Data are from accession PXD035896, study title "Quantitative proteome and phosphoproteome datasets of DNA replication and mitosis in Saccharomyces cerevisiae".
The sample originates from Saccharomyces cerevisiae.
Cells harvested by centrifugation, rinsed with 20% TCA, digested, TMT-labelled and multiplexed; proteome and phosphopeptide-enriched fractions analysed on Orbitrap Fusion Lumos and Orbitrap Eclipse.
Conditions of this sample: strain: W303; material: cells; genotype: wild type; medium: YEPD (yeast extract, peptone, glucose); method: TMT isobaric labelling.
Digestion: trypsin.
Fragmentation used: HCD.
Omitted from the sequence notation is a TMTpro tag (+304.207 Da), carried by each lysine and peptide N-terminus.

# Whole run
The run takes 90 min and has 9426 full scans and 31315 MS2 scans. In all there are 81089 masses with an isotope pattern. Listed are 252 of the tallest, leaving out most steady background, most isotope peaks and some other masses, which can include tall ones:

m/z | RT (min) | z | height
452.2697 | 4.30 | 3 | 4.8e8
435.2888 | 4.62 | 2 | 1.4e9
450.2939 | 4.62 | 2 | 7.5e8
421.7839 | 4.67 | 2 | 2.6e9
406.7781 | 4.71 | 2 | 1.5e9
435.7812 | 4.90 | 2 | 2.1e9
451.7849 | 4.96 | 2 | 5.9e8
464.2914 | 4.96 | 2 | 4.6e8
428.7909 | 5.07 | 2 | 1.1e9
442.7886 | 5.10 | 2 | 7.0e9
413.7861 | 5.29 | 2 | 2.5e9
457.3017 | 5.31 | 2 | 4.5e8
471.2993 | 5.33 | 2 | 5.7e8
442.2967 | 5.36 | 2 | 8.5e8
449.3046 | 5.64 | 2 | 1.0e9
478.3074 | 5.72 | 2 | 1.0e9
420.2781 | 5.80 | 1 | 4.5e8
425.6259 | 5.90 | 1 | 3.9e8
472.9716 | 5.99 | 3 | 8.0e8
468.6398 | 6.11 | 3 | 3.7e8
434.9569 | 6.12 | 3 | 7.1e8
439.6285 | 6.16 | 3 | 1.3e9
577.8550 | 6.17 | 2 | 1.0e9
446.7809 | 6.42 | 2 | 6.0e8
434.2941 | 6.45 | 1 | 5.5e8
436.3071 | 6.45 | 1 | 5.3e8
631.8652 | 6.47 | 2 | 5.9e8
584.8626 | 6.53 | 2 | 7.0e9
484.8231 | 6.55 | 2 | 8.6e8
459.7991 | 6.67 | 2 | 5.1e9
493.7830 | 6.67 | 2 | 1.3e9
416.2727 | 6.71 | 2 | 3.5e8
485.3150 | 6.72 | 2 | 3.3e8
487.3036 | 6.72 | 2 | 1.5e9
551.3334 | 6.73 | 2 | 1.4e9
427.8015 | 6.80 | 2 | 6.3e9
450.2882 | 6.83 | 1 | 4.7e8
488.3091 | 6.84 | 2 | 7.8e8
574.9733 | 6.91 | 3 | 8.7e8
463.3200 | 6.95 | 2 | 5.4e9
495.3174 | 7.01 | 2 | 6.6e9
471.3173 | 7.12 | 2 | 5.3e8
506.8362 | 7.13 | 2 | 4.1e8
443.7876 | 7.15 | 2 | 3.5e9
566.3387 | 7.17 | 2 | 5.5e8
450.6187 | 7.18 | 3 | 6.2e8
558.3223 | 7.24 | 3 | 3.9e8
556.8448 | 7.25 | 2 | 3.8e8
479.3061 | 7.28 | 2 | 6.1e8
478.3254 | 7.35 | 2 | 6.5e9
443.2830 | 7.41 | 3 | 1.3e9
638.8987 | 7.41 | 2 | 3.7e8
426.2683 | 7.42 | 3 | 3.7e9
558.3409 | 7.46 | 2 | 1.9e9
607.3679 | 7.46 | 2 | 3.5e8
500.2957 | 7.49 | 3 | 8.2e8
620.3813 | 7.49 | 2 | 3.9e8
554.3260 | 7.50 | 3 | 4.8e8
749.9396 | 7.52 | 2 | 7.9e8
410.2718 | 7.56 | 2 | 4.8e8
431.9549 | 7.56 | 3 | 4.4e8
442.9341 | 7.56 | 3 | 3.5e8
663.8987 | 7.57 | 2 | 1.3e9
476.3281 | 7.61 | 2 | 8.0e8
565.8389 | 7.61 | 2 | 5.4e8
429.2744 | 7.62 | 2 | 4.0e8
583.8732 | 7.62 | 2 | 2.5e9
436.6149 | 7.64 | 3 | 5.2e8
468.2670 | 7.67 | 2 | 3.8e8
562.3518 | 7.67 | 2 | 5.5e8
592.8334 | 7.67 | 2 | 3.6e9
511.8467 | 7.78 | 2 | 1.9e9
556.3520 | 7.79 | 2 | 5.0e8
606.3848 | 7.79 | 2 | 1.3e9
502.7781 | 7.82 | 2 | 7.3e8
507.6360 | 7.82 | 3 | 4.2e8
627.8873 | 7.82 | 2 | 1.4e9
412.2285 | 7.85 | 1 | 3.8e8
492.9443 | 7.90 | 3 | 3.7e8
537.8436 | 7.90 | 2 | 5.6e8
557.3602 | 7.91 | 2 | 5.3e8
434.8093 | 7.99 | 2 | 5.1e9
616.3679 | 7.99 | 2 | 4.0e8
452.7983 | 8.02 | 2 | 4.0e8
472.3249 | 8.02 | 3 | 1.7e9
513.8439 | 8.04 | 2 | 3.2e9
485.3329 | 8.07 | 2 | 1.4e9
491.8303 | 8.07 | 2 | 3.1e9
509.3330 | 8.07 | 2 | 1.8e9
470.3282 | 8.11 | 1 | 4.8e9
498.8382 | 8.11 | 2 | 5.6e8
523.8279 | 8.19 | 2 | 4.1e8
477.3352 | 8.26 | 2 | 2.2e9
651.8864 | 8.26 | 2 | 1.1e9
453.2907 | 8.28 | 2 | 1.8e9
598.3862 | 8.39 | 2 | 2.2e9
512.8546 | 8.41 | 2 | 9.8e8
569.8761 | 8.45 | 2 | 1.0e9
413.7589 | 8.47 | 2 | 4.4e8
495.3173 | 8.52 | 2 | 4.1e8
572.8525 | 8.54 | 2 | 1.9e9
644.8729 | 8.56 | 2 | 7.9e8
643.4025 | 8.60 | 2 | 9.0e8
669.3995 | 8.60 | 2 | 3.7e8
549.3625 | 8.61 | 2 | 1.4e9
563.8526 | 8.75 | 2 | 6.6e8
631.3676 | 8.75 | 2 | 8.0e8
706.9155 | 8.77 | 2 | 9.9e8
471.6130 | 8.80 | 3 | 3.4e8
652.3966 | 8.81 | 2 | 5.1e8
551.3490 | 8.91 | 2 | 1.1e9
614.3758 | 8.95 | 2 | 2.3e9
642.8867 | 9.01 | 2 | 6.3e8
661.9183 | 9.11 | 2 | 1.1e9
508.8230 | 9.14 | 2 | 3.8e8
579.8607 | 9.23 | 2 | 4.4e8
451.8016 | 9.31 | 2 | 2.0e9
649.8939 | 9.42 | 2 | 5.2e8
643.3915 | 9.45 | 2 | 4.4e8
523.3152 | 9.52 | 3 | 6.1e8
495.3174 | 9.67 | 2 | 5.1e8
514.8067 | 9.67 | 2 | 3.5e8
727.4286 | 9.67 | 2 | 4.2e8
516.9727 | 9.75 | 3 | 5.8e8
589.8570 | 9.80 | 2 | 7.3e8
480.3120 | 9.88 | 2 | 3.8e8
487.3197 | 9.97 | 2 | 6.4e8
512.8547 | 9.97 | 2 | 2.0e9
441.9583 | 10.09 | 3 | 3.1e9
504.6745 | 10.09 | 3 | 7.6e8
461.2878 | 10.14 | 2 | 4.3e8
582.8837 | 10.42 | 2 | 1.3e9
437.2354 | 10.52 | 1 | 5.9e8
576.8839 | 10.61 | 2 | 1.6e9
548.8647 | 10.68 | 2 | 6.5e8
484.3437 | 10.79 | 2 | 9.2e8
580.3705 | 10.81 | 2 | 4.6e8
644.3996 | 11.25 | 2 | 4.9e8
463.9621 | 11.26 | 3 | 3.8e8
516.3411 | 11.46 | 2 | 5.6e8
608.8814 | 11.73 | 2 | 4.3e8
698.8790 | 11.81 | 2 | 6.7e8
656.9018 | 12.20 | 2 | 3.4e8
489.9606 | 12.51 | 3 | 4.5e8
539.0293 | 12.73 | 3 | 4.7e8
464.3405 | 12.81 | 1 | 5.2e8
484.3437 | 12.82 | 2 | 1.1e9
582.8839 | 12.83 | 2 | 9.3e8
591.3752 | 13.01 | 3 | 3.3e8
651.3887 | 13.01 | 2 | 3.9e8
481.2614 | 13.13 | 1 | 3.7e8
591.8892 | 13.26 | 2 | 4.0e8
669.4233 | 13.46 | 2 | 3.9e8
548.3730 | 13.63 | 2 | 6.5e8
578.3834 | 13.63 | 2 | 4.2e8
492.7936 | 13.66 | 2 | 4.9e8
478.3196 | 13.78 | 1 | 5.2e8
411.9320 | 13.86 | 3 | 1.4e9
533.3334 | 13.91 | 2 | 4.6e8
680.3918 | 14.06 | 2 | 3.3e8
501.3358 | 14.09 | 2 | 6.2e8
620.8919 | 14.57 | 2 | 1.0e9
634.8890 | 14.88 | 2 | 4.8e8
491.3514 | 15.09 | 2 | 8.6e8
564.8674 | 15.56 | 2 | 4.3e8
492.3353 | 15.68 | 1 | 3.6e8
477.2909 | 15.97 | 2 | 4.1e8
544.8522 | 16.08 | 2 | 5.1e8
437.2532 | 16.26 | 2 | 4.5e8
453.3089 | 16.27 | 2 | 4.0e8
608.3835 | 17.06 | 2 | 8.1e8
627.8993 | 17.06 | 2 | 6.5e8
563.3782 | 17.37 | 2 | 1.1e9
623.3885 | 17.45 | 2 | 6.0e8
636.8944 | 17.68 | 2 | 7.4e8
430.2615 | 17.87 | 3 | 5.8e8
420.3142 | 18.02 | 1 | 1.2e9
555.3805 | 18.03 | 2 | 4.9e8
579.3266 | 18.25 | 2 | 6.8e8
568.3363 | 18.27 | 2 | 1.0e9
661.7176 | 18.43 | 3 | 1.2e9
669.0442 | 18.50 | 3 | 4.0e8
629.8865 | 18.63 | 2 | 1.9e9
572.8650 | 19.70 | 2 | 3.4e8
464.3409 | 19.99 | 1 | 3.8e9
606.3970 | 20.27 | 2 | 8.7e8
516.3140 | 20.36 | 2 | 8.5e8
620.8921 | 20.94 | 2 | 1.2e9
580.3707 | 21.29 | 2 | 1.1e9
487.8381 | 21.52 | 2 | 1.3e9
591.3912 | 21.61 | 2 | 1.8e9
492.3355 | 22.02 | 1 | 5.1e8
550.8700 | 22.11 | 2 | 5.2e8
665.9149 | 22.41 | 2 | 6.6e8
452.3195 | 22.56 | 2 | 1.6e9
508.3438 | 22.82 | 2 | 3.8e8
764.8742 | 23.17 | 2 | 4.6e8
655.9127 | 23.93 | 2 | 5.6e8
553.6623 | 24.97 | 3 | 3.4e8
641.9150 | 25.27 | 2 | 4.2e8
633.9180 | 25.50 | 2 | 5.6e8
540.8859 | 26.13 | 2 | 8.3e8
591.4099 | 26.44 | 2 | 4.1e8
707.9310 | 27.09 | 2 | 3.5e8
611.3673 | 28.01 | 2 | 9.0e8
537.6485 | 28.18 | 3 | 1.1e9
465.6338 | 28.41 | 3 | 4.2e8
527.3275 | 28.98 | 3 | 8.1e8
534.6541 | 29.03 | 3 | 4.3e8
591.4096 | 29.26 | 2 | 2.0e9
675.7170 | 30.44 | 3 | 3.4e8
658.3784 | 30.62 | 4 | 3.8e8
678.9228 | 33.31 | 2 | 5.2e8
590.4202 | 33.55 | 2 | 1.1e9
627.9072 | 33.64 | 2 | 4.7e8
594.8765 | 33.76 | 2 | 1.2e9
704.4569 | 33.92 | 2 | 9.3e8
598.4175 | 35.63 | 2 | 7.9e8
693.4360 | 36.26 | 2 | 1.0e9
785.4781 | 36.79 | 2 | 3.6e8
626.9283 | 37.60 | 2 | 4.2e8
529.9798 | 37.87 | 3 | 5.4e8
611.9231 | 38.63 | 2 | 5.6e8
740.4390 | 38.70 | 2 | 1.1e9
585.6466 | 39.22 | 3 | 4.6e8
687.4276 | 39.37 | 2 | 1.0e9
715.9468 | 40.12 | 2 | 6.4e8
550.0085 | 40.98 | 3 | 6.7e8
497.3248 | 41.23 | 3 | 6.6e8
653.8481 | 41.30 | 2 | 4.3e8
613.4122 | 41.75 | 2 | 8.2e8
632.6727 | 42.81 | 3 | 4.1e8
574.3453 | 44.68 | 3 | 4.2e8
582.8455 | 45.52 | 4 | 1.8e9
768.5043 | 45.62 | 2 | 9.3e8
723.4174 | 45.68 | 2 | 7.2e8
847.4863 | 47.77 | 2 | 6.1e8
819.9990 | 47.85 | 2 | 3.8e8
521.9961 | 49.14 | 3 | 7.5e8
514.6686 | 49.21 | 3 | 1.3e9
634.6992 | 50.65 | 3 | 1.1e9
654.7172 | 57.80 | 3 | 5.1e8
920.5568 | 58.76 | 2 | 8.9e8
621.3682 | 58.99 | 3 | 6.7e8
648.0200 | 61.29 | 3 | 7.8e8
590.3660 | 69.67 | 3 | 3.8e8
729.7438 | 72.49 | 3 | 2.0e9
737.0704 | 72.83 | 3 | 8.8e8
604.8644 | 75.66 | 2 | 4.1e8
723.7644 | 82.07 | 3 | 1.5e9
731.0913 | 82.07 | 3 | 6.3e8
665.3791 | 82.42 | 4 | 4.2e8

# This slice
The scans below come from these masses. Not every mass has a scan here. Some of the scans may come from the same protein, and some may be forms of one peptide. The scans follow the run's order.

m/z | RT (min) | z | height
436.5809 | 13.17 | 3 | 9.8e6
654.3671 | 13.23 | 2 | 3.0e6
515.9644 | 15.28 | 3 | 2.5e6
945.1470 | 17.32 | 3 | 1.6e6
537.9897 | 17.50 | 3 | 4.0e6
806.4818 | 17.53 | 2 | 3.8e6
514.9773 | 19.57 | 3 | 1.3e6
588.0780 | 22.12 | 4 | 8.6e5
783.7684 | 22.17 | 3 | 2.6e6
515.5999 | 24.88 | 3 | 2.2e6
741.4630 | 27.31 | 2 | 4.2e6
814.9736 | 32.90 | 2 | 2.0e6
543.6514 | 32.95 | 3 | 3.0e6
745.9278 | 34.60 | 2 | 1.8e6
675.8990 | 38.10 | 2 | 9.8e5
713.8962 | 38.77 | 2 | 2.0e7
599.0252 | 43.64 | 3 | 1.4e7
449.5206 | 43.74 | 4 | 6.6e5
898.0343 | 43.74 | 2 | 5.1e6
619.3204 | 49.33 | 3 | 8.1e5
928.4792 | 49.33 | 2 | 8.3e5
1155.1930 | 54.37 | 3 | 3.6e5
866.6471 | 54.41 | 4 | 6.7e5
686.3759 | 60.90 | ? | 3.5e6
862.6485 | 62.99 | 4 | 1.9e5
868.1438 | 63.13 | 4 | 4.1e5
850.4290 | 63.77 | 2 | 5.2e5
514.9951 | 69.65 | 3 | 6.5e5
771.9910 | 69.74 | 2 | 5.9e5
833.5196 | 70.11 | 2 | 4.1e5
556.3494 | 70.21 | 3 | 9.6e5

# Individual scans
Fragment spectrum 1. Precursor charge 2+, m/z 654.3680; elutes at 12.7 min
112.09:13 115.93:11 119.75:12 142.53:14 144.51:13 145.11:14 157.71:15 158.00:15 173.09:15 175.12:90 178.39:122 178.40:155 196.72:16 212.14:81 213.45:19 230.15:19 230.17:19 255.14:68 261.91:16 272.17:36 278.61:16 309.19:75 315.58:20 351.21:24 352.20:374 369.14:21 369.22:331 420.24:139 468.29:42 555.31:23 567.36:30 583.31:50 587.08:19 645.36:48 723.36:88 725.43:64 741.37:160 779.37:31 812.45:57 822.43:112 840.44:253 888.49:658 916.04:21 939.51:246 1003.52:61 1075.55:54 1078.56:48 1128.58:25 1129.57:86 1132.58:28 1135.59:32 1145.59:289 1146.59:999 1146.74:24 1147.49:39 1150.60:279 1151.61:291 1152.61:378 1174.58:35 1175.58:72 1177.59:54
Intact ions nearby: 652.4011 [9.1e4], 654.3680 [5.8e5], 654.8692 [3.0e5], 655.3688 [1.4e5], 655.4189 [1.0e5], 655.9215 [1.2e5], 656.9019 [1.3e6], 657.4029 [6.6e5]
Labelled peaks: 112.09 = R-NH3 immonium, 175.12 = y1, 255.14 = y2-NH3, 272.17 = y2, 351.21 = y3-H2O, 352.20 = y3-NH3, 369.22 = y3, 420.24 = b1, 468.29 = y4, 555.31 = a2, 567.36 = y5, 583.31 = b2, 645.36 = parent-H2O²⁺, 723.36 = b4-H2O, 725.43 = y7, 741.37 = b4, 812.45 = a5, 822.43 = b5-H2O, 840.44 = b5, 888.49 = y8, 939.51 = b6
Putative IDs:
1. DYASVVPPR, probability 99%
From: Aminopeptidase Y (APE3, P37302)

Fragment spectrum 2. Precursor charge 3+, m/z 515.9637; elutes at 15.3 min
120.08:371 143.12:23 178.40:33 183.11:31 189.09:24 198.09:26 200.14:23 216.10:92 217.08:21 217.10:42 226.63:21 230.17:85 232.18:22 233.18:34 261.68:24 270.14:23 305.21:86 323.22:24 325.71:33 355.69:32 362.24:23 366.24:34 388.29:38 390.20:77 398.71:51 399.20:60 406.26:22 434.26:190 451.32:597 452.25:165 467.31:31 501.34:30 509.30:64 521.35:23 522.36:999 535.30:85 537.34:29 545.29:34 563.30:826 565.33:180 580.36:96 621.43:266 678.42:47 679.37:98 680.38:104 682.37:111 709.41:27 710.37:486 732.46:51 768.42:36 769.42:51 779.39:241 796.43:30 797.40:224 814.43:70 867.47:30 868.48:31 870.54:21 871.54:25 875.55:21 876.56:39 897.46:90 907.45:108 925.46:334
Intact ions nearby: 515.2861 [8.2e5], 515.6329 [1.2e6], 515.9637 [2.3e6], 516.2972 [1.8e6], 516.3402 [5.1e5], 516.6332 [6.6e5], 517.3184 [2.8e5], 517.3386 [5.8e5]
Labelled peaks: 120.08 = F immonium, 198.09 = internal-SQ-H2O, 216.10 = internal-SQ, 261.68 = y2²⁺, 305.21 = whole tag, 406.26 = a1, 434.26 = b1, 451.32 = y1, 522.36 = y2, 535.30 = a2, 545.29 = b2-H2O, 563.30 = b2, 621.43 = y3, 682.37 = a3, 710.37 = b3, 732.46 = y4-NH3, 779.39 = b4-H2O, 797.40 = b4, 897.46 = a5, 907.45 = b5-H2O, 925.46 = b5
Putative IDs:
1. EEFSQVAK, probability 99%
From: Serine hydroxymethyltransferase, mitochondrial (SHM1, P37292)

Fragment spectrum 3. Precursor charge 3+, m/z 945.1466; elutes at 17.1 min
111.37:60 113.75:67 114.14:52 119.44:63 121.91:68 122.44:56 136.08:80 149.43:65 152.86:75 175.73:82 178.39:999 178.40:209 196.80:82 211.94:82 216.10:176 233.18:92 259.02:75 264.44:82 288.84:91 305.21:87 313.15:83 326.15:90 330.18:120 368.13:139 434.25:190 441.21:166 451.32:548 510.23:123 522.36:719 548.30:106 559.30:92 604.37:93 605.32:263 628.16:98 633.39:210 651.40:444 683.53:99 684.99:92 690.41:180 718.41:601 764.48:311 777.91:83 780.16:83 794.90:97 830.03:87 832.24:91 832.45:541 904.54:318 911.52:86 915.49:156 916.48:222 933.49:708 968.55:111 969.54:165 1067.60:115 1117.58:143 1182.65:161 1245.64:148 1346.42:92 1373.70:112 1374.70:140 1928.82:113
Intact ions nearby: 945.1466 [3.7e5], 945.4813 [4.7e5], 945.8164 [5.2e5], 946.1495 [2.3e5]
Labelled peaks: 136.08 = Y immonium, 216.10 = internal-NT, 305.21 = whole tag, 313.15 = internal-NTP, 368.13 = internal-YGM[Oxidation], 434.25 = b1, 441.21 = internal-PSQQ, 451.32 = y1, 522.36 = y2, 548.30 = b2, 605.32 = b3, 633.39 = y3-H2O, 651.40 = y3, 690.41 = a4, 718.41 = b4, 764.48 = y4, 794.90 = y11²⁺, 832.45 = b5, 904.54 = y6-CH4SO, 911.52 = y5, 915.49 = b6-H2O, 916.48 = b6-NH3, 933.49 = b6, 968.55 = y6, 1067.60 = y7-CH4SO, 1117.58 = b8, 1245.64 = b9, 1373.70 = b10, 1374.70 = b10 iso1
Putative IDs:
1. ENGINTPSQQSQNYGM[Oxidation]LEAK, probability 99%
From: Transcriptional regulatory protein TOD6 (TOD6, P34219)

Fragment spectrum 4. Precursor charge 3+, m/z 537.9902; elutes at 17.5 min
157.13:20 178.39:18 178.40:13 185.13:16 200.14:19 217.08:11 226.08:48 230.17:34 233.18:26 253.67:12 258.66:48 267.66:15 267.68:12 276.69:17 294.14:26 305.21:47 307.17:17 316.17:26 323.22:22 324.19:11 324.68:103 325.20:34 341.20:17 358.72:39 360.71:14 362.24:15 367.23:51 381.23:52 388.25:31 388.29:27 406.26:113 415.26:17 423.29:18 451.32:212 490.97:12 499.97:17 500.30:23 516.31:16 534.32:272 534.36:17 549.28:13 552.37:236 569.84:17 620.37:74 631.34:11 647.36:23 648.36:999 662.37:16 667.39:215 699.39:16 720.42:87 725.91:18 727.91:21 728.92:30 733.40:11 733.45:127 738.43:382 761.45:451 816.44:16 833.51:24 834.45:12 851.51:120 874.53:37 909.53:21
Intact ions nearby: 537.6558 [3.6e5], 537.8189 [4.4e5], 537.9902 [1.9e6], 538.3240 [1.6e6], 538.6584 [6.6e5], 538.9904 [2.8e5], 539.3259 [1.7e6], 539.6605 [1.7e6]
Labelled peaks: 157.13 = internal-IA-CO, 185.13 = internal-IA, 217.08 = internal-DT, 267.68 = y2-H2O²⁺, 276.69 = y2²⁺, 305.21 = whole tag, 325.20 = y3-H2O²⁺, 360.71 = y4-H2O²⁺, 406.26 = b1, 451.32 = y1, 516.31 = b2-H2O, 534.32 = b2, 534.36 = y2-H2O, 552.37 = y2, 620.37 = a3, 631.34 = b3-NH3, 648.36 = b3, 667.39 = y3, 720.42 = y4-H2O, 733.45 = a4, 738.43 = y4, 761.45 = b4, 833.51 = y5-H2O, 851.51 = y5, 874.53 = b5
Putative IDs:
1. TQNIIADTK, probability 99%
From: Aminopeptidase Y (APE3, P37302)

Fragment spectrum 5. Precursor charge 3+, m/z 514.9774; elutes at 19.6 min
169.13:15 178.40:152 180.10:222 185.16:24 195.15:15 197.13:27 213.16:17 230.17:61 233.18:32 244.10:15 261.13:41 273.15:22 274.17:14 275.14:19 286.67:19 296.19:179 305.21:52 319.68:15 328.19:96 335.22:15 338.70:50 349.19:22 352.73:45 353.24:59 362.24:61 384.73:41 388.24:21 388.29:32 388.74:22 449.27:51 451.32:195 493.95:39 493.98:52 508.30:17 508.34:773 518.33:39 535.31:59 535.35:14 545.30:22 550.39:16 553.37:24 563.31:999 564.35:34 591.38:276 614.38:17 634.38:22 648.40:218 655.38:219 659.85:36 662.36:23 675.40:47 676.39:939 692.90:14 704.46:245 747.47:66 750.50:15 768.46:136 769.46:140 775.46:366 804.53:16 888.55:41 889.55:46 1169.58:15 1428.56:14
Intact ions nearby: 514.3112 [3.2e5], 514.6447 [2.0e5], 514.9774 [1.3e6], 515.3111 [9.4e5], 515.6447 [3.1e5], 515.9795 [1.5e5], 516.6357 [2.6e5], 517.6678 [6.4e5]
Labelled peaks: 185.16 = internal-LV-CO, 213.16 = internal-LV, 261.13 = internal-LM[Oxidation], 296.19 = y3-CH4SO²⁺, 305.21 = whole tag, 319.68 = y3-NH3²⁺, 328.19 = y3²⁺, 352.73 = y4-CH4SO²⁺, 362.24 = b1, 384.73 = y4²⁺, 449.27 = b2, 451.32 = y1, 508.34 = y2, 535.31 = a3, 545.30 = b3-H2O, 563.31 = b3, 591.38 = y3-CH4SO, 648.40 = a4, 655.38 = y3, 676.39 = b4, 704.46 = y4-CH4SO, 747.47 = a5, 768.46 = y4, 775.46 = b5, 888.55 = b6, 889.55 = b6 iso1
Putative IDs:
1. GSNLVLM[Oxidation]GK, probability 99%
From: Probable electron transfer flavoprotein subunit beta (CIR1, P42940)

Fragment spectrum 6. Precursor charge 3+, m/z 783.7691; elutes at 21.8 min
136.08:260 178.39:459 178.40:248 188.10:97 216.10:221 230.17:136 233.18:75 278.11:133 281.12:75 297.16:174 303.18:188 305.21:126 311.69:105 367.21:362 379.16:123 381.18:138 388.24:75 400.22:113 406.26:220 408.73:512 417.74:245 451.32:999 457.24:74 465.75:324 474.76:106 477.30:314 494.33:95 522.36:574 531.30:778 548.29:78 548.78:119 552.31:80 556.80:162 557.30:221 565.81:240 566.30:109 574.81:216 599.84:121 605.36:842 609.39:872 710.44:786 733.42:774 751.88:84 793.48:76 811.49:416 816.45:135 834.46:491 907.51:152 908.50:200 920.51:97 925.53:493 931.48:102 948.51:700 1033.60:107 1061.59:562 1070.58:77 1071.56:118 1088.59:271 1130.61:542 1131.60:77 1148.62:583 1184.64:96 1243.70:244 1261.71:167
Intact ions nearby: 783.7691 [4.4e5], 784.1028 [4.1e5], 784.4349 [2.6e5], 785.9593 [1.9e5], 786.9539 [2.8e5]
Labelled peaks: 136.08 = Y immonium, 188.10 = internal-TN-CO, 216.10 = internal-TN, 278.11 = internal-YN, 305.21 = whole tag, 379.16 = internal-YNT, 406.26 = b1, 451.32 = y1, 457.24 = internal-QTNL, 477.30 = b2, 522.36 = y2, 605.36 = b3, 609.39 = y3, 710.44 = y4, 733.42 = b4, 793.48 = y5-H2O, 811.49 = y5, 816.45 = b5-H2O, 834.46 = b5, 907.51 = y6-H2O, 908.50 = y6-NH3, 920.51 = a6, 925.53 = y6, 931.48 = b6-NH3, 948.51 = b6, 1033.60 = a7, 1061.59 = b7, 1070.58 = y7-H2O, 1071.56 = y7-NH3, 1088.59 = y7, 1130.61 = b8-H2O, 1131.60 = b8-NH3, 1148.62 = b8, 1184.64 = y8-NH3, 1243.70 = b9-H2O, 1261.71 = b9
Putative IDs:
1. TAQQTNLSLYNTTSAK, probability 99%
From: Transcriptional regulatory protein TOD6 (TOD6, P34219)

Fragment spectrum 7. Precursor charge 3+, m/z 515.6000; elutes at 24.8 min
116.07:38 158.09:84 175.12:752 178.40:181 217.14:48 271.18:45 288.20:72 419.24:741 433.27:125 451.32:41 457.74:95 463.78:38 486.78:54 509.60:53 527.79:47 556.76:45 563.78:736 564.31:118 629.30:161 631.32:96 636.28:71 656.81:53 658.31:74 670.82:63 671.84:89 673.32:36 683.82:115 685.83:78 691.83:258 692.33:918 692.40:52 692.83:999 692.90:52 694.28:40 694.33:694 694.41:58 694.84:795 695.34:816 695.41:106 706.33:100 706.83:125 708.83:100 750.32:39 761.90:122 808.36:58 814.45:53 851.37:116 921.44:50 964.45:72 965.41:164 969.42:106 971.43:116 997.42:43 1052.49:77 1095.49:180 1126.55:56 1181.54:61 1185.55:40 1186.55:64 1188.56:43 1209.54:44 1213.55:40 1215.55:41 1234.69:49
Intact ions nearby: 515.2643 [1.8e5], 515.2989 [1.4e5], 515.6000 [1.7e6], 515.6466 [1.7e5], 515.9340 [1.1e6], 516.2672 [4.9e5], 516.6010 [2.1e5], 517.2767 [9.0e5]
Labelled peaks: nothing assigned
Putative IDs: none found

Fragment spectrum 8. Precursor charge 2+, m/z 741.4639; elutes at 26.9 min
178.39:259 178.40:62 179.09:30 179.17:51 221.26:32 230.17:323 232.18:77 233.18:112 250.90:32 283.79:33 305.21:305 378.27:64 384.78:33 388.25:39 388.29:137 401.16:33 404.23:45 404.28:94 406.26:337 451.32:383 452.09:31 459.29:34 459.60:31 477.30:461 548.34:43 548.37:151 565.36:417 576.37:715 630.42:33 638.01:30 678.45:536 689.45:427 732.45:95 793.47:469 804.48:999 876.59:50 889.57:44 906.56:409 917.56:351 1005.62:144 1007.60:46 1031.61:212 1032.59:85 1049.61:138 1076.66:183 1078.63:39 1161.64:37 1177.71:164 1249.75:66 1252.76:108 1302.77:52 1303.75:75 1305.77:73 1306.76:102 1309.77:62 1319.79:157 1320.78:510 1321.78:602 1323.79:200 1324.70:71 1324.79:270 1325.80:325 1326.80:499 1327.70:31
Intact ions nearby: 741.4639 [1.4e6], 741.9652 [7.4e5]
Labelled peaks: 305.21 = whole tag, 378.27 = a1, 406.26 = b1, 451.32 = y1, 459.29 = b2-H2O, 477.30 = b2, 548.34 = y2-NH3, 548.37 = a3, 565.36 = y2, 576.37 = b3, 678.45 = y3, 689.45 = b4, 732.45 = parent-H2O²⁺, 793.47 = y4, 804.48 = b5, 889.57 = a6, 906.56 = y5, 917.56 = b6, 1005.62 = y6, 1031.61 = b7, 1076.66 = y7
Putative IDs:
1. TAVIDINK, probability 99%
From: Transcriptional regulatory protein TOD6 (TOD6, P34219)

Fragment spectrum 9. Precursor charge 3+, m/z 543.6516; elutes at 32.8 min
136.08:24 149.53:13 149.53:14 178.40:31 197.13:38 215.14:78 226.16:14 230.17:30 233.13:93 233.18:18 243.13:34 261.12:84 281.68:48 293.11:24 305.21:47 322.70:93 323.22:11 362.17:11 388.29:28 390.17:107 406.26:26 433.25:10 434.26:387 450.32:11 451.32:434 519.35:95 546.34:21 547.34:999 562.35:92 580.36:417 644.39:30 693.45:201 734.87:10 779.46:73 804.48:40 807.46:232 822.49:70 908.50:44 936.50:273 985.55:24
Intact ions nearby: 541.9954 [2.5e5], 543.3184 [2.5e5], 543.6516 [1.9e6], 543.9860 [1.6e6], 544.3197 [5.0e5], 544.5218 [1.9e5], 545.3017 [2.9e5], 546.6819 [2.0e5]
Labelled peaks: 136.08 = Y immonium, 215.14 = internal-EL-CO, 226.16 = y1²⁺, 233.13 = internal-PY-CO, 243.13 = internal-EL, 261.12 = internal-PY, 281.68 = y2-H2O²⁺, 293.11 = internal-YE, 305.21 = whole tag, 390.17 = internal-PYE, 406.26 = a1, 434.26 = b1, 451.32 = y1, 519.35 = a2, 547.34 = b2, 562.35 = y2-H2O, 580.36 = y2, 644.39 = b3, 693.45 = y3, 779.46 = a4, 804.48 = y4-H2O, 807.46 = b4, 822.49 = y4, 908.50 = a5, 936.50 = b5, 985.55 = y5
Putative IDs:
1. EIPYELEK, probability 99%
From: Serine hydroxymethyltransferase, mitochondrial (SHM1, P37292)

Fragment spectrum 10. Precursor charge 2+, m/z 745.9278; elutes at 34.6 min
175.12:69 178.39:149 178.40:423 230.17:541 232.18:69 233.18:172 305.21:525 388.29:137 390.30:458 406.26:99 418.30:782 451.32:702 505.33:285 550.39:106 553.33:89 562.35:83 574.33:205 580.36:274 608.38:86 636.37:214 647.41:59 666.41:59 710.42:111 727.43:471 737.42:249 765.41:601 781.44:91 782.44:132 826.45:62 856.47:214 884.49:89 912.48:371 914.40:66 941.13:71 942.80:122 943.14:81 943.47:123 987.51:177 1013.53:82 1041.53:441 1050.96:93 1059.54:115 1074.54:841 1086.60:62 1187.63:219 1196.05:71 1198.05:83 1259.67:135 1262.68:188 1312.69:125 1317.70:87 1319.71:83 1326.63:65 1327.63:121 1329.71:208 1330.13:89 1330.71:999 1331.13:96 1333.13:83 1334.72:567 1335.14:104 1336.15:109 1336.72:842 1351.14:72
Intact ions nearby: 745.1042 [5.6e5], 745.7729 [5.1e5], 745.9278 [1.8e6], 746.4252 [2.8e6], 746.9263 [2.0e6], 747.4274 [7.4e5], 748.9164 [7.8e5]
Labelled peaks: 305.21 = whole tag, 406.26 = b1, 451.32 = y1, 553.33 = b2, 562.35 = y2-NH3, 666.41 = b3, 710.42 = y3, 737.42 = parent-NH3²⁺, 781.44 = b4, 884.49 = a5, 912.48 = b5
Putative IDs:
1. TFLDMQK, probability 80%
From: Transcriptional regulatory protein TOD6 (TOD6, P34219), if the peptide is right

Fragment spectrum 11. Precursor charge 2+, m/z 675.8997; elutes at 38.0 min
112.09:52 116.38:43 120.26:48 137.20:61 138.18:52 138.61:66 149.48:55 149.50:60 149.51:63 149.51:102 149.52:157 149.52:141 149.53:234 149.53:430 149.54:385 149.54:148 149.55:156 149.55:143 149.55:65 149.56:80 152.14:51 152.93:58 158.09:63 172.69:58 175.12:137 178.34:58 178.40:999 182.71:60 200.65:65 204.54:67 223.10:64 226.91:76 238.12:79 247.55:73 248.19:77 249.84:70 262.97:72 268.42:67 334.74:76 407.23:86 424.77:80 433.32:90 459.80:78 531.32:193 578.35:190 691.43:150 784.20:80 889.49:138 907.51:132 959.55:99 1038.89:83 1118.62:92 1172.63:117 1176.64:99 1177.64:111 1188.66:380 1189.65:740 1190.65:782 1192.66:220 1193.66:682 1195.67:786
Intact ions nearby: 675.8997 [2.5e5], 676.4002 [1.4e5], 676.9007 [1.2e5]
Labelled peaks: 112.09 = R-NH3 immonium, 158.09 = y1-NH3, 175.12 = y1, 531.32 = y5, 578.35 = b3, 691.43 = b4, 889.49 = b6-H2O, 907.51 = b6, 959.55 = y9
Putative IDs:
1. SSVLESIVGR, probability 90%
From: Dynamin-like GTPase MGM1, mitochondrial (MGM1, P32266)

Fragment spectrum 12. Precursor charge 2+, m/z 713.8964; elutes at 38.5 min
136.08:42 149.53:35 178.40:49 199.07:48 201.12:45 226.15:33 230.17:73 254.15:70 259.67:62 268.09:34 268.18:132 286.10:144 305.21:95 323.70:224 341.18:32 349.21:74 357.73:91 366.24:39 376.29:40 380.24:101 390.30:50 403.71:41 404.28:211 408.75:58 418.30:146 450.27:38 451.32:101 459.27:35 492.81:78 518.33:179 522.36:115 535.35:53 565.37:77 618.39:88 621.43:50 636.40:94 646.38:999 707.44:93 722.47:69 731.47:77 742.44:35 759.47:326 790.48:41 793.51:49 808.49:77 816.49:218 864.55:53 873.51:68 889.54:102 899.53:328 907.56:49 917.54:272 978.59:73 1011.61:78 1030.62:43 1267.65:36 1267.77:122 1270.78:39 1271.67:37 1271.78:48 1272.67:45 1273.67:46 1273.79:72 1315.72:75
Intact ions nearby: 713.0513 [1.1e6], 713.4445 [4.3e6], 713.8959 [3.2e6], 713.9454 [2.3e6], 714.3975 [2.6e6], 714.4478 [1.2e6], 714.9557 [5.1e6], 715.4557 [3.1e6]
Labelled peaks: nothing assigned
Putative IDs: no peptide assigned

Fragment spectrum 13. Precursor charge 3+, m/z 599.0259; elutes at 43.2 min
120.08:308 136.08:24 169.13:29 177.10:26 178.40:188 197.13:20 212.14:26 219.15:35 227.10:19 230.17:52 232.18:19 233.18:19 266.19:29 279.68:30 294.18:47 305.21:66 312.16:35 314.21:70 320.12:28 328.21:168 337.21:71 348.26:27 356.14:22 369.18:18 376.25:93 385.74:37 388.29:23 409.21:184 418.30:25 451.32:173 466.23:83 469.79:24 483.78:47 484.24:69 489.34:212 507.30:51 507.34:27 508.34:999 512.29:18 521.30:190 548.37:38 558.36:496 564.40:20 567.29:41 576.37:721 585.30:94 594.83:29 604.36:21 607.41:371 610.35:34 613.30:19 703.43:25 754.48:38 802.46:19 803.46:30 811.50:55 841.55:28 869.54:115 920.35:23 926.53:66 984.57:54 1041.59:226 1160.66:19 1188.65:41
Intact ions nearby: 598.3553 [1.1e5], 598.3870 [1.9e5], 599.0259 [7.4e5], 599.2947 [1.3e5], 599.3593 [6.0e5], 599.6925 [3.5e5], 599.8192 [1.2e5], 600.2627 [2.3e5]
Labelled peaks: 120.08 = F immonium, 169.13 = internal-PV-CO, 197.13 = internal-PV, 294.18 = internal-PPV, 305.21 = whole tag, 312.16 = internal-PVD, 320.12 = internal-DGF, 348.26 = a1, 369.18 = internal-PVDG, 376.25 = b1, 409.21 = internal-PPVD, 451.32 = y1, 466.23 = internal-PPVDG, 489.34 = b2, 508.34 = y2, 548.37 = a3, 558.36 = b3-H2O, 576.37 = b3, 607.41 = y3, 610.35 = y9²⁺, 613.30 = internal-PPVDGF, 754.48 = y4, 811.50 = y5, 841.55 = a6, 869.54 = b6, 926.53 = y6, 984.57 = b7, 1041.59 = b8, 1160.66 = a9, 1188.65 = b9
Putative IDs:
1. ALSPPVDGFVGK, probability 99%
From: Aminopeptidase Y (APE3, P37302)

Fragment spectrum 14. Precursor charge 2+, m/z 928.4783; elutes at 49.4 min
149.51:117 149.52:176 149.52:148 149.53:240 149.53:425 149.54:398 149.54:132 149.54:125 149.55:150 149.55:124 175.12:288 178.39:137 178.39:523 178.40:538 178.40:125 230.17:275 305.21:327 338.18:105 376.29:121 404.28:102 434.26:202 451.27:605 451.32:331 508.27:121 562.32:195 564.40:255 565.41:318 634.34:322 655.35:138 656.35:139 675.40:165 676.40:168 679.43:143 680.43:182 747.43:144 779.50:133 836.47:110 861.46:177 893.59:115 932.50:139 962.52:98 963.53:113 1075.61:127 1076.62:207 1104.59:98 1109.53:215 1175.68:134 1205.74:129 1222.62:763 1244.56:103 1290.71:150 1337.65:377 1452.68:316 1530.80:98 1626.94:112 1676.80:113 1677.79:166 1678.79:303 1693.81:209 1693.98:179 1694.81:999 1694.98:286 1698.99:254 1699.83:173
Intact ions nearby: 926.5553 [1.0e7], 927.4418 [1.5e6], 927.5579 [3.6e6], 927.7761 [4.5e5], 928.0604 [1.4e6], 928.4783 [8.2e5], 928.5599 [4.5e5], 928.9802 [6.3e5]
Labelled peaks: 175.12 = y1, 305.21 = whole tag, 338.18 = y2, 376.29 = a1, 404.28 = b1, 451.27 = y3, 634.34 = b3, 861.46 = b5, 932.50 = b6, 1104.59 = b8, 1109.53 = y9, 1222.62 = y10, 1337.65 = y11, 1452.68 = y12
Putative IDs:
1. VDDLNATAWDLYR, probability 99%
From: Aminopeptidase Y (APE3, P37302)

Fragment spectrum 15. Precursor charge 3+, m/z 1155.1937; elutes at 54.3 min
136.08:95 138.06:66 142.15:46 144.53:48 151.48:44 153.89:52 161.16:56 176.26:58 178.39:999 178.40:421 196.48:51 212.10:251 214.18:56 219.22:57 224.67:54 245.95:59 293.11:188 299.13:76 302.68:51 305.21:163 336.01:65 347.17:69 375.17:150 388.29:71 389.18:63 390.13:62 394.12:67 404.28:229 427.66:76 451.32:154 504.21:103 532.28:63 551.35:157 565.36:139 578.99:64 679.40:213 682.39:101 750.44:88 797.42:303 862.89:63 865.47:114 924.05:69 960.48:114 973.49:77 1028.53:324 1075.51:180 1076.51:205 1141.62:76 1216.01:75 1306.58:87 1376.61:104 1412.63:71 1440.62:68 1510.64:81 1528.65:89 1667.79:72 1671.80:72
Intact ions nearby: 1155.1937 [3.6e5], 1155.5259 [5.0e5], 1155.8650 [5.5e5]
Labelled peaks: 136.08 = Y immonium, 299.13 = internal-SPN, 305.21 = whole tag, 375.17 = internal-PNY, 394.12 = internal-DYD, 404.28 = b1, 451.32 = y1, 504.21 = internal-PNYE, 551.35 = b2, 565.36 = y2, 679.40 = y3, 682.39 = b3, 750.44 = y4, 797.42 = b4, 865.47 = y5, 960.48 = b5, 1028.53 = y6, 1075.51 = b6, 1076.51 = b6 iso1, 1141.62 = y7, 1376.61 = b9-CH4SO, 1412.63 = a9, 1440.62 = b9
Putative IDs:
1. VFMDYDM[Oxidation]M[Oxidation]ASPNYEYEIYDANNK, probability 99%
From: Aminopeptidase Y (APE3, P37302)

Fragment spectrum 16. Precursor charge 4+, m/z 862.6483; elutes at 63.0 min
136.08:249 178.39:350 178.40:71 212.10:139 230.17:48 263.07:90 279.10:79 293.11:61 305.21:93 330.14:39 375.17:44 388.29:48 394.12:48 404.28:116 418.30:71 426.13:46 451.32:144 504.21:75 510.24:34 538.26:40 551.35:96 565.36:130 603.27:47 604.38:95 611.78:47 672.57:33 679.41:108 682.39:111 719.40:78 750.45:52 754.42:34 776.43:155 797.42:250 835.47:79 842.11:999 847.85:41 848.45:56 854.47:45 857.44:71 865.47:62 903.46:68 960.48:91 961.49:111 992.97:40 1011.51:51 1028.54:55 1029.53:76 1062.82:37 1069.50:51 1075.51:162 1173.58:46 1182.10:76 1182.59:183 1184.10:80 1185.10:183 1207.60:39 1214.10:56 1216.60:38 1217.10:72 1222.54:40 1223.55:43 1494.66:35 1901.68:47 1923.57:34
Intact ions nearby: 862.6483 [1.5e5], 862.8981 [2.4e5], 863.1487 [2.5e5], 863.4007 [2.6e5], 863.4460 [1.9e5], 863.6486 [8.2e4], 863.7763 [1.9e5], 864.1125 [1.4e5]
Relative to scan 15, the neutral mass is about 16.00 Da lighter. The peaks in common include that scan's b5, b6, y1, y2, y3, y4, y5 and y6.
Labelled peaks: 136.08 = Y immonium, 305.21 = whole tag, 375.17 = internal-PNY, 394.12 = internal-DYD, 404.28 = b1, 426.13 = internal-YDM[Oxidation], 451.32 = y1, 504.21 = internal-PNYE, 551.35 = b2, 565.36 = y2, 679.41 = y3, 682.39 = b3, 750.45 = y4, 797.42 = b4, 848.45 = y5-NH3, 865.47 = y5, 960.48 = b5, 1011.51 = y6-NH3, 1028.54 = y6, 1075.51 = b6, 1222.54 = b7, 1223.55 = b7 iso1
Putative IDs:
1. VFMDYDM[Oxidation]MASPNYEYEIYDANNK, probability 98%
From: Aminopeptidase Y (APE3, P37302)

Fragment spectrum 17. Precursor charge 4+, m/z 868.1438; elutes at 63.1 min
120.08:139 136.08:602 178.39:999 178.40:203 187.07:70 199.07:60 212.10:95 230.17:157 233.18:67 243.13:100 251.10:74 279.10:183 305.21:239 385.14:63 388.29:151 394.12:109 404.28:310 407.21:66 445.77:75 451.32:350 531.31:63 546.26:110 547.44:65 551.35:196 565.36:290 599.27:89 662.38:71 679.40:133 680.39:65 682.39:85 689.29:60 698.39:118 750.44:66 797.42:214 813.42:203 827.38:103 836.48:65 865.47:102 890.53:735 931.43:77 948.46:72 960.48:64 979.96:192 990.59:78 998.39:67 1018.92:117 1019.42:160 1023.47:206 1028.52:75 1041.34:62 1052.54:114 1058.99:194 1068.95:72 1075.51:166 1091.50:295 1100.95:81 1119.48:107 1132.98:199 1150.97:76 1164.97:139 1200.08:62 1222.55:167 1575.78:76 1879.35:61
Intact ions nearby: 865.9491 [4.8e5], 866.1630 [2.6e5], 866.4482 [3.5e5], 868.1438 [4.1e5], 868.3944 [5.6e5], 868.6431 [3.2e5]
Compared with scan 15, this peptide measures about 5.99 Da heavier. The peaks in common include that scan's b1, b2, y1, y2, y3, y4, y5 and y6.
Labelled peaks: 120.08 = F immonium, 136.08 = Y immonium, 305.21 = whole tag, 394.12 = internal-DYD, 404.28 = b1, 451.32 = y1, 551.35 = b2, 565.36 = y2, 662.38 = y3-NH3, 679.40 = y3, 698.39 = b3, 750.44 = y4, 813.42 = b4, 865.47 = y5, 931.43 = y12²⁺, 979.96 = y13²⁺, 1023.47 = y14²⁺, 1028.52 = y6, 1058.99 = y15²⁺, 1091.50 = b6, 1222.55 = b7
Putative IDs:
1. VFM[Oxidation]DYDMMASPNYEYEIYDANNK with a sodium ion in place of a proton (+21.982 Da); the site is not settled, probability 80%
2. VFMDYDM[Oxidation]MASPNYEYEIYDANNK with a sodium ion in place of a proton (+21.982 Da); the site is not settled, probability 10%
The doubt is over which residue is modified.
From: Aminopeptidase Y (APE3, P37302)

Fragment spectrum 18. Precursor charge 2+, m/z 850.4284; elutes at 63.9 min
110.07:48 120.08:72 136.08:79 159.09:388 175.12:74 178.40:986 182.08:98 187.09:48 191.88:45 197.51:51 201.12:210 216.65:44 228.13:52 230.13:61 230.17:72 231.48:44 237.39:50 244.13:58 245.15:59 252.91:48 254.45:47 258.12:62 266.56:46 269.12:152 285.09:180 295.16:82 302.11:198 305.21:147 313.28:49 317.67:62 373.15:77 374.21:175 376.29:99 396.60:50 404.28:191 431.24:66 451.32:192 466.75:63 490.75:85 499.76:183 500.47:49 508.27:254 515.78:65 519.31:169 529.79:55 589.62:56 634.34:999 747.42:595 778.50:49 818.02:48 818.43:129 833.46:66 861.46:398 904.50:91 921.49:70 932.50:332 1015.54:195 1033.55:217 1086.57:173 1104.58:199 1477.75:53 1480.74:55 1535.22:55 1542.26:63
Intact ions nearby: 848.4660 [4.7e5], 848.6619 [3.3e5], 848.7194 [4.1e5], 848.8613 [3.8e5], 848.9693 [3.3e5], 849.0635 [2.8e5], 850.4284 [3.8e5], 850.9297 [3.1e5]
Relative to scan 14, this peptide measures about 156.10 Da lighter. Recurring here: that scan's b1, b3, b5, b6 and b8. Moved by the same mass: that scan's y2 to 182.08 (y1 here), y3 to 295.16 (y2 here).
Labelled peaks: 136.08 = Y immonium, 159.09 = W immonium, 182.08 = y1, 228.13 = internal-LN, 230.13 = internal-AW-CO, 244.13 = internal-ATA, 258.12 = internal-AW, 295.16 = y2, 302.11 = internal-WD, 305.21 = whole tag, 373.15 = internal-AWD, 376.29 = a1, 404.28 = b1, 519.31 = b2, 634.34 = b3, 747.42 = b4, 833.46 = a5, 861.46 = b5, 904.50 = a6, 932.50 = b6, 1015.54 = b7-H2O, 1033.55 = b7, 1086.57 = b8-H2O, 1104.58 = b8
Putative IDs:
1. VDDLNATAWDLY, probability 99%
From: Aminopeptidase Y (APE3, P37302)

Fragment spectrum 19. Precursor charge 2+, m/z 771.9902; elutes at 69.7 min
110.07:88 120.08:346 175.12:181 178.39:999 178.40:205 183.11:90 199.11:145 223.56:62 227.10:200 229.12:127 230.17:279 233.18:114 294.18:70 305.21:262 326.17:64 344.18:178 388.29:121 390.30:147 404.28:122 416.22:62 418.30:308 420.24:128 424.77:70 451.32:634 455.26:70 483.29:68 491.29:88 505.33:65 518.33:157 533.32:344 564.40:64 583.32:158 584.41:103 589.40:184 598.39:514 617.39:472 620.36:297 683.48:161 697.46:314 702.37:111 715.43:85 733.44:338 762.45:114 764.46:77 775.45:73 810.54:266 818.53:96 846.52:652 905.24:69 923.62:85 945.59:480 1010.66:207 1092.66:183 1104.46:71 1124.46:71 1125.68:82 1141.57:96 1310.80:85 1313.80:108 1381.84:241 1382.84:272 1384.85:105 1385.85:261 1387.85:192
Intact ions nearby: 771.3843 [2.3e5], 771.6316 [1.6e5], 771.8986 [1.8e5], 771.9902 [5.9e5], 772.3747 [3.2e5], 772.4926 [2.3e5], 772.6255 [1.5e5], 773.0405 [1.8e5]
Labelled peaks: 120.08 = F immonium, 305.21 = whole tag, 390.30 = a1, 418.30 = b1, 451.32 = y1, 505.33 = a2, 533.32 = b2, 598.39 = y2, 620.36 = b3, 697.46 = y3, 715.43 = b4-H2O, 733.44 = b4, 810.54 = y4, 818.53 = a5, 846.52 = b5, 923.62 = y5, 945.59 = b6, 1010.66 = y6, 1092.66 = b7, 1125.68 = y7
Putative IDs:
1. IDSILVFK, probability 99%
From: Dynamin-like GTPase MGM1, mitochondrial (MGM1, P32266)

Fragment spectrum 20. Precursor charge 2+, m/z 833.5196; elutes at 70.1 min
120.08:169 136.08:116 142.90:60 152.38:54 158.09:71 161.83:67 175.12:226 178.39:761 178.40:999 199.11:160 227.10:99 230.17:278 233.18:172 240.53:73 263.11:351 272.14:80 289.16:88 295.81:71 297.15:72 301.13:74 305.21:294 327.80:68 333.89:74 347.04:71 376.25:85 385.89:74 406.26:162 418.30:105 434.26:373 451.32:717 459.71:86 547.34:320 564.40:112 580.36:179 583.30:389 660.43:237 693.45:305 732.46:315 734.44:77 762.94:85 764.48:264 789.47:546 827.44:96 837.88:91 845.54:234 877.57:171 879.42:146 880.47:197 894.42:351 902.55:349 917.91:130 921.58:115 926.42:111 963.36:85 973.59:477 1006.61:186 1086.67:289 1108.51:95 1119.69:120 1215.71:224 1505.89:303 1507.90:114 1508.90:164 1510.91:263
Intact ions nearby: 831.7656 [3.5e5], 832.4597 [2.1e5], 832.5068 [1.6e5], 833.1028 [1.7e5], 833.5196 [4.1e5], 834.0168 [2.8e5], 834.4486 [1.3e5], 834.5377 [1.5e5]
Labelled peaks: 305.21 = whole tag, 406.26 = a1, 434.26 = b1, 451.32 = y1, 547.34 = b2, 580.36 = y2, 660.43 = b3, 693.45 = y3, 764.48 = y4, 789.47 = b4, 877.57 = y5, 902.55 = b5, 973.59 = b6, 1006.61 = y6, 1086.67 = b7, 1119.69 = y7, 1215.71 = b8
Putative IDs:
1. ELLELALEK, probability 99%
From: Dynamin-like GTPase MGM1, mitochondrial (MGM1, P32266)

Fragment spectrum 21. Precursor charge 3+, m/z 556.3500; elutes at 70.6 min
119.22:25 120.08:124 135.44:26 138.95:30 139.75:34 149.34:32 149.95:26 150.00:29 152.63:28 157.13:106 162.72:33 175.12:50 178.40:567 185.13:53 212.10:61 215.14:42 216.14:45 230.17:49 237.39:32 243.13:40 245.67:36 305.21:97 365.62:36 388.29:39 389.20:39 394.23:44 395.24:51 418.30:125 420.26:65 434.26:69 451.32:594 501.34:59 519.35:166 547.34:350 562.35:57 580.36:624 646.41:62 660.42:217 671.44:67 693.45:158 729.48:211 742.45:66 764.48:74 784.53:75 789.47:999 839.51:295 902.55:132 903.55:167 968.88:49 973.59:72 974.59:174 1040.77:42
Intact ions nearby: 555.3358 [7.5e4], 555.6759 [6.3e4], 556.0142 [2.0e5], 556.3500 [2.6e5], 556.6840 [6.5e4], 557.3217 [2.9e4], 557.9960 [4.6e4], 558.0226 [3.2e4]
Labelled peaks: 157.13 = internal-LA-CO, 185.13 = internal-LA, 215.14 = internal-LE-CO, 243.13 = internal-LE, 305.21 = whole tag, 434.26 = b1, 451.32 = y1, 519.35 = a2, 547.34 = b2, 562.35 = y2-H2O, 580.36 = y2, 660.42 = b3, 693.45 = y3, 764.48 = y4, 789.47 = b4, 902.55 = b5, 903.55 = b5 iso1, 973.59 = b6, 974.59 = b6 iso1
Putative IDs:
1. ELLELALEK via the M+1 peak, probability 99%
From: Dynamin-like GTPase MGM1, mitochondrial (MGM1, P32266)

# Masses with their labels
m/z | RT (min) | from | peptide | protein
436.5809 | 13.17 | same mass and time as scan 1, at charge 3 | DYASVVPPR | APE3
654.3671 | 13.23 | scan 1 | DYASVVPPR | APE3
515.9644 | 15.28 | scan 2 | EEFSQVAK | SHM1
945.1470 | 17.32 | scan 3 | ENGINTPSQQSQNYGM[Oxidation]LEAK | TOD6
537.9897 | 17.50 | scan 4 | TQNIIADTK | APE3
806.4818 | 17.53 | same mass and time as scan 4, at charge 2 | TQNIIADTK | APE3
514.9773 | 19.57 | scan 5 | GSNLVLM[Oxidation]GK | CIR1
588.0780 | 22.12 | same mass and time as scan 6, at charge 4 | TAQQTNLSLYNTTSAK | TOD6
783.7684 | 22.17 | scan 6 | TAQQTNLSLYNTTSAK | TOD6
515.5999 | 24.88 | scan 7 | unlabelled | -
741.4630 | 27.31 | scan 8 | TAVIDINK | TOD6
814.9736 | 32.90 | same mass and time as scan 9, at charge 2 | EIPYELEK | SHM1
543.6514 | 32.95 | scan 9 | EIPYELEK | SHM1
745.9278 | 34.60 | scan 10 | TFLDMQK (uncertain) | TOD6, if the peptide is right
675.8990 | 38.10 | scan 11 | SSVLESIVGR | MGM1
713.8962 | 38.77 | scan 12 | unlabelled | -
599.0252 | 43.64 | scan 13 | ALSPPVDGFVGK | APE3
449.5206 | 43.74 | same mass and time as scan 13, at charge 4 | ALSPPVDGFVGK | APE3
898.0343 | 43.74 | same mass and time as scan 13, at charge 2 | ALSPPVDGFVGK | APE3
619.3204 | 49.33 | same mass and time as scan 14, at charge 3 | VDDLNATAWDLYR | APE3
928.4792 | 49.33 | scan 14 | VDDLNATAWDLYR | APE3
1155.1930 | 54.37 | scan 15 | VFMDYDM[Oxidation]M[Oxidation]ASPNYEYEIYDANNK | APE3
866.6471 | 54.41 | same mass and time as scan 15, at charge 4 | VFMDYDM[Oxidation]M[Oxidation]ASPNYEYEIYDANNK | APE3
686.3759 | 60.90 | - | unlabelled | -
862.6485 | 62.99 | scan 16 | VFMDYDM[Oxidation]MASPNYEYEIYDANNK | APE3
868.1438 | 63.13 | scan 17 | VFM[Oxidation]DYDMMASPNYEYEIYDANNK with a sodium ion in place of a proton (+21.982 Da) (unlocalised) (site uncertain) | APE3
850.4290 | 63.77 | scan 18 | VDDLNATAWDLY | APE3
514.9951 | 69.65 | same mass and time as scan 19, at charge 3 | IDSILVFK | MGM1
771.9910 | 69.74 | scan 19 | IDSILVFK | MGM1
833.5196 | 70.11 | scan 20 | ELLELALEK | MGM1
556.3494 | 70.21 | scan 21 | ELLELALEK via the M+1 peak | MGM1

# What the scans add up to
- Scans 1, 4, 13, 14, 15, 16, 17 and 18: 6 peptides of Aminopeptidase Y (APE3, P37302). These scans cover residues 81-93, 167-178, 191-199, 293-301 and 382-404 of its 537 residues.
- Scans 2 and 9: 2 peptides of Serine hydroxymethyltransferase, mitochondrial (SHM1, P37292). These scans cover residues 290-297 and 423-430 of its 490 residues.
- Scans 3, 6 and 8: 3 peptides of Transcriptional regulatory protein TOD6 (TOD6, P34219). These scans cover residues 129-136, 238-253 and 470-489 of its 525 residues. Scan 10 may belong here too.
- Scans 11, 19, 20 and 21: 3 peptides of Dynamin-like GTPase MGM1, mitochondrial (MGM1, P32266). These scans cover residues 224-233 and 855-871 of its 881 residues.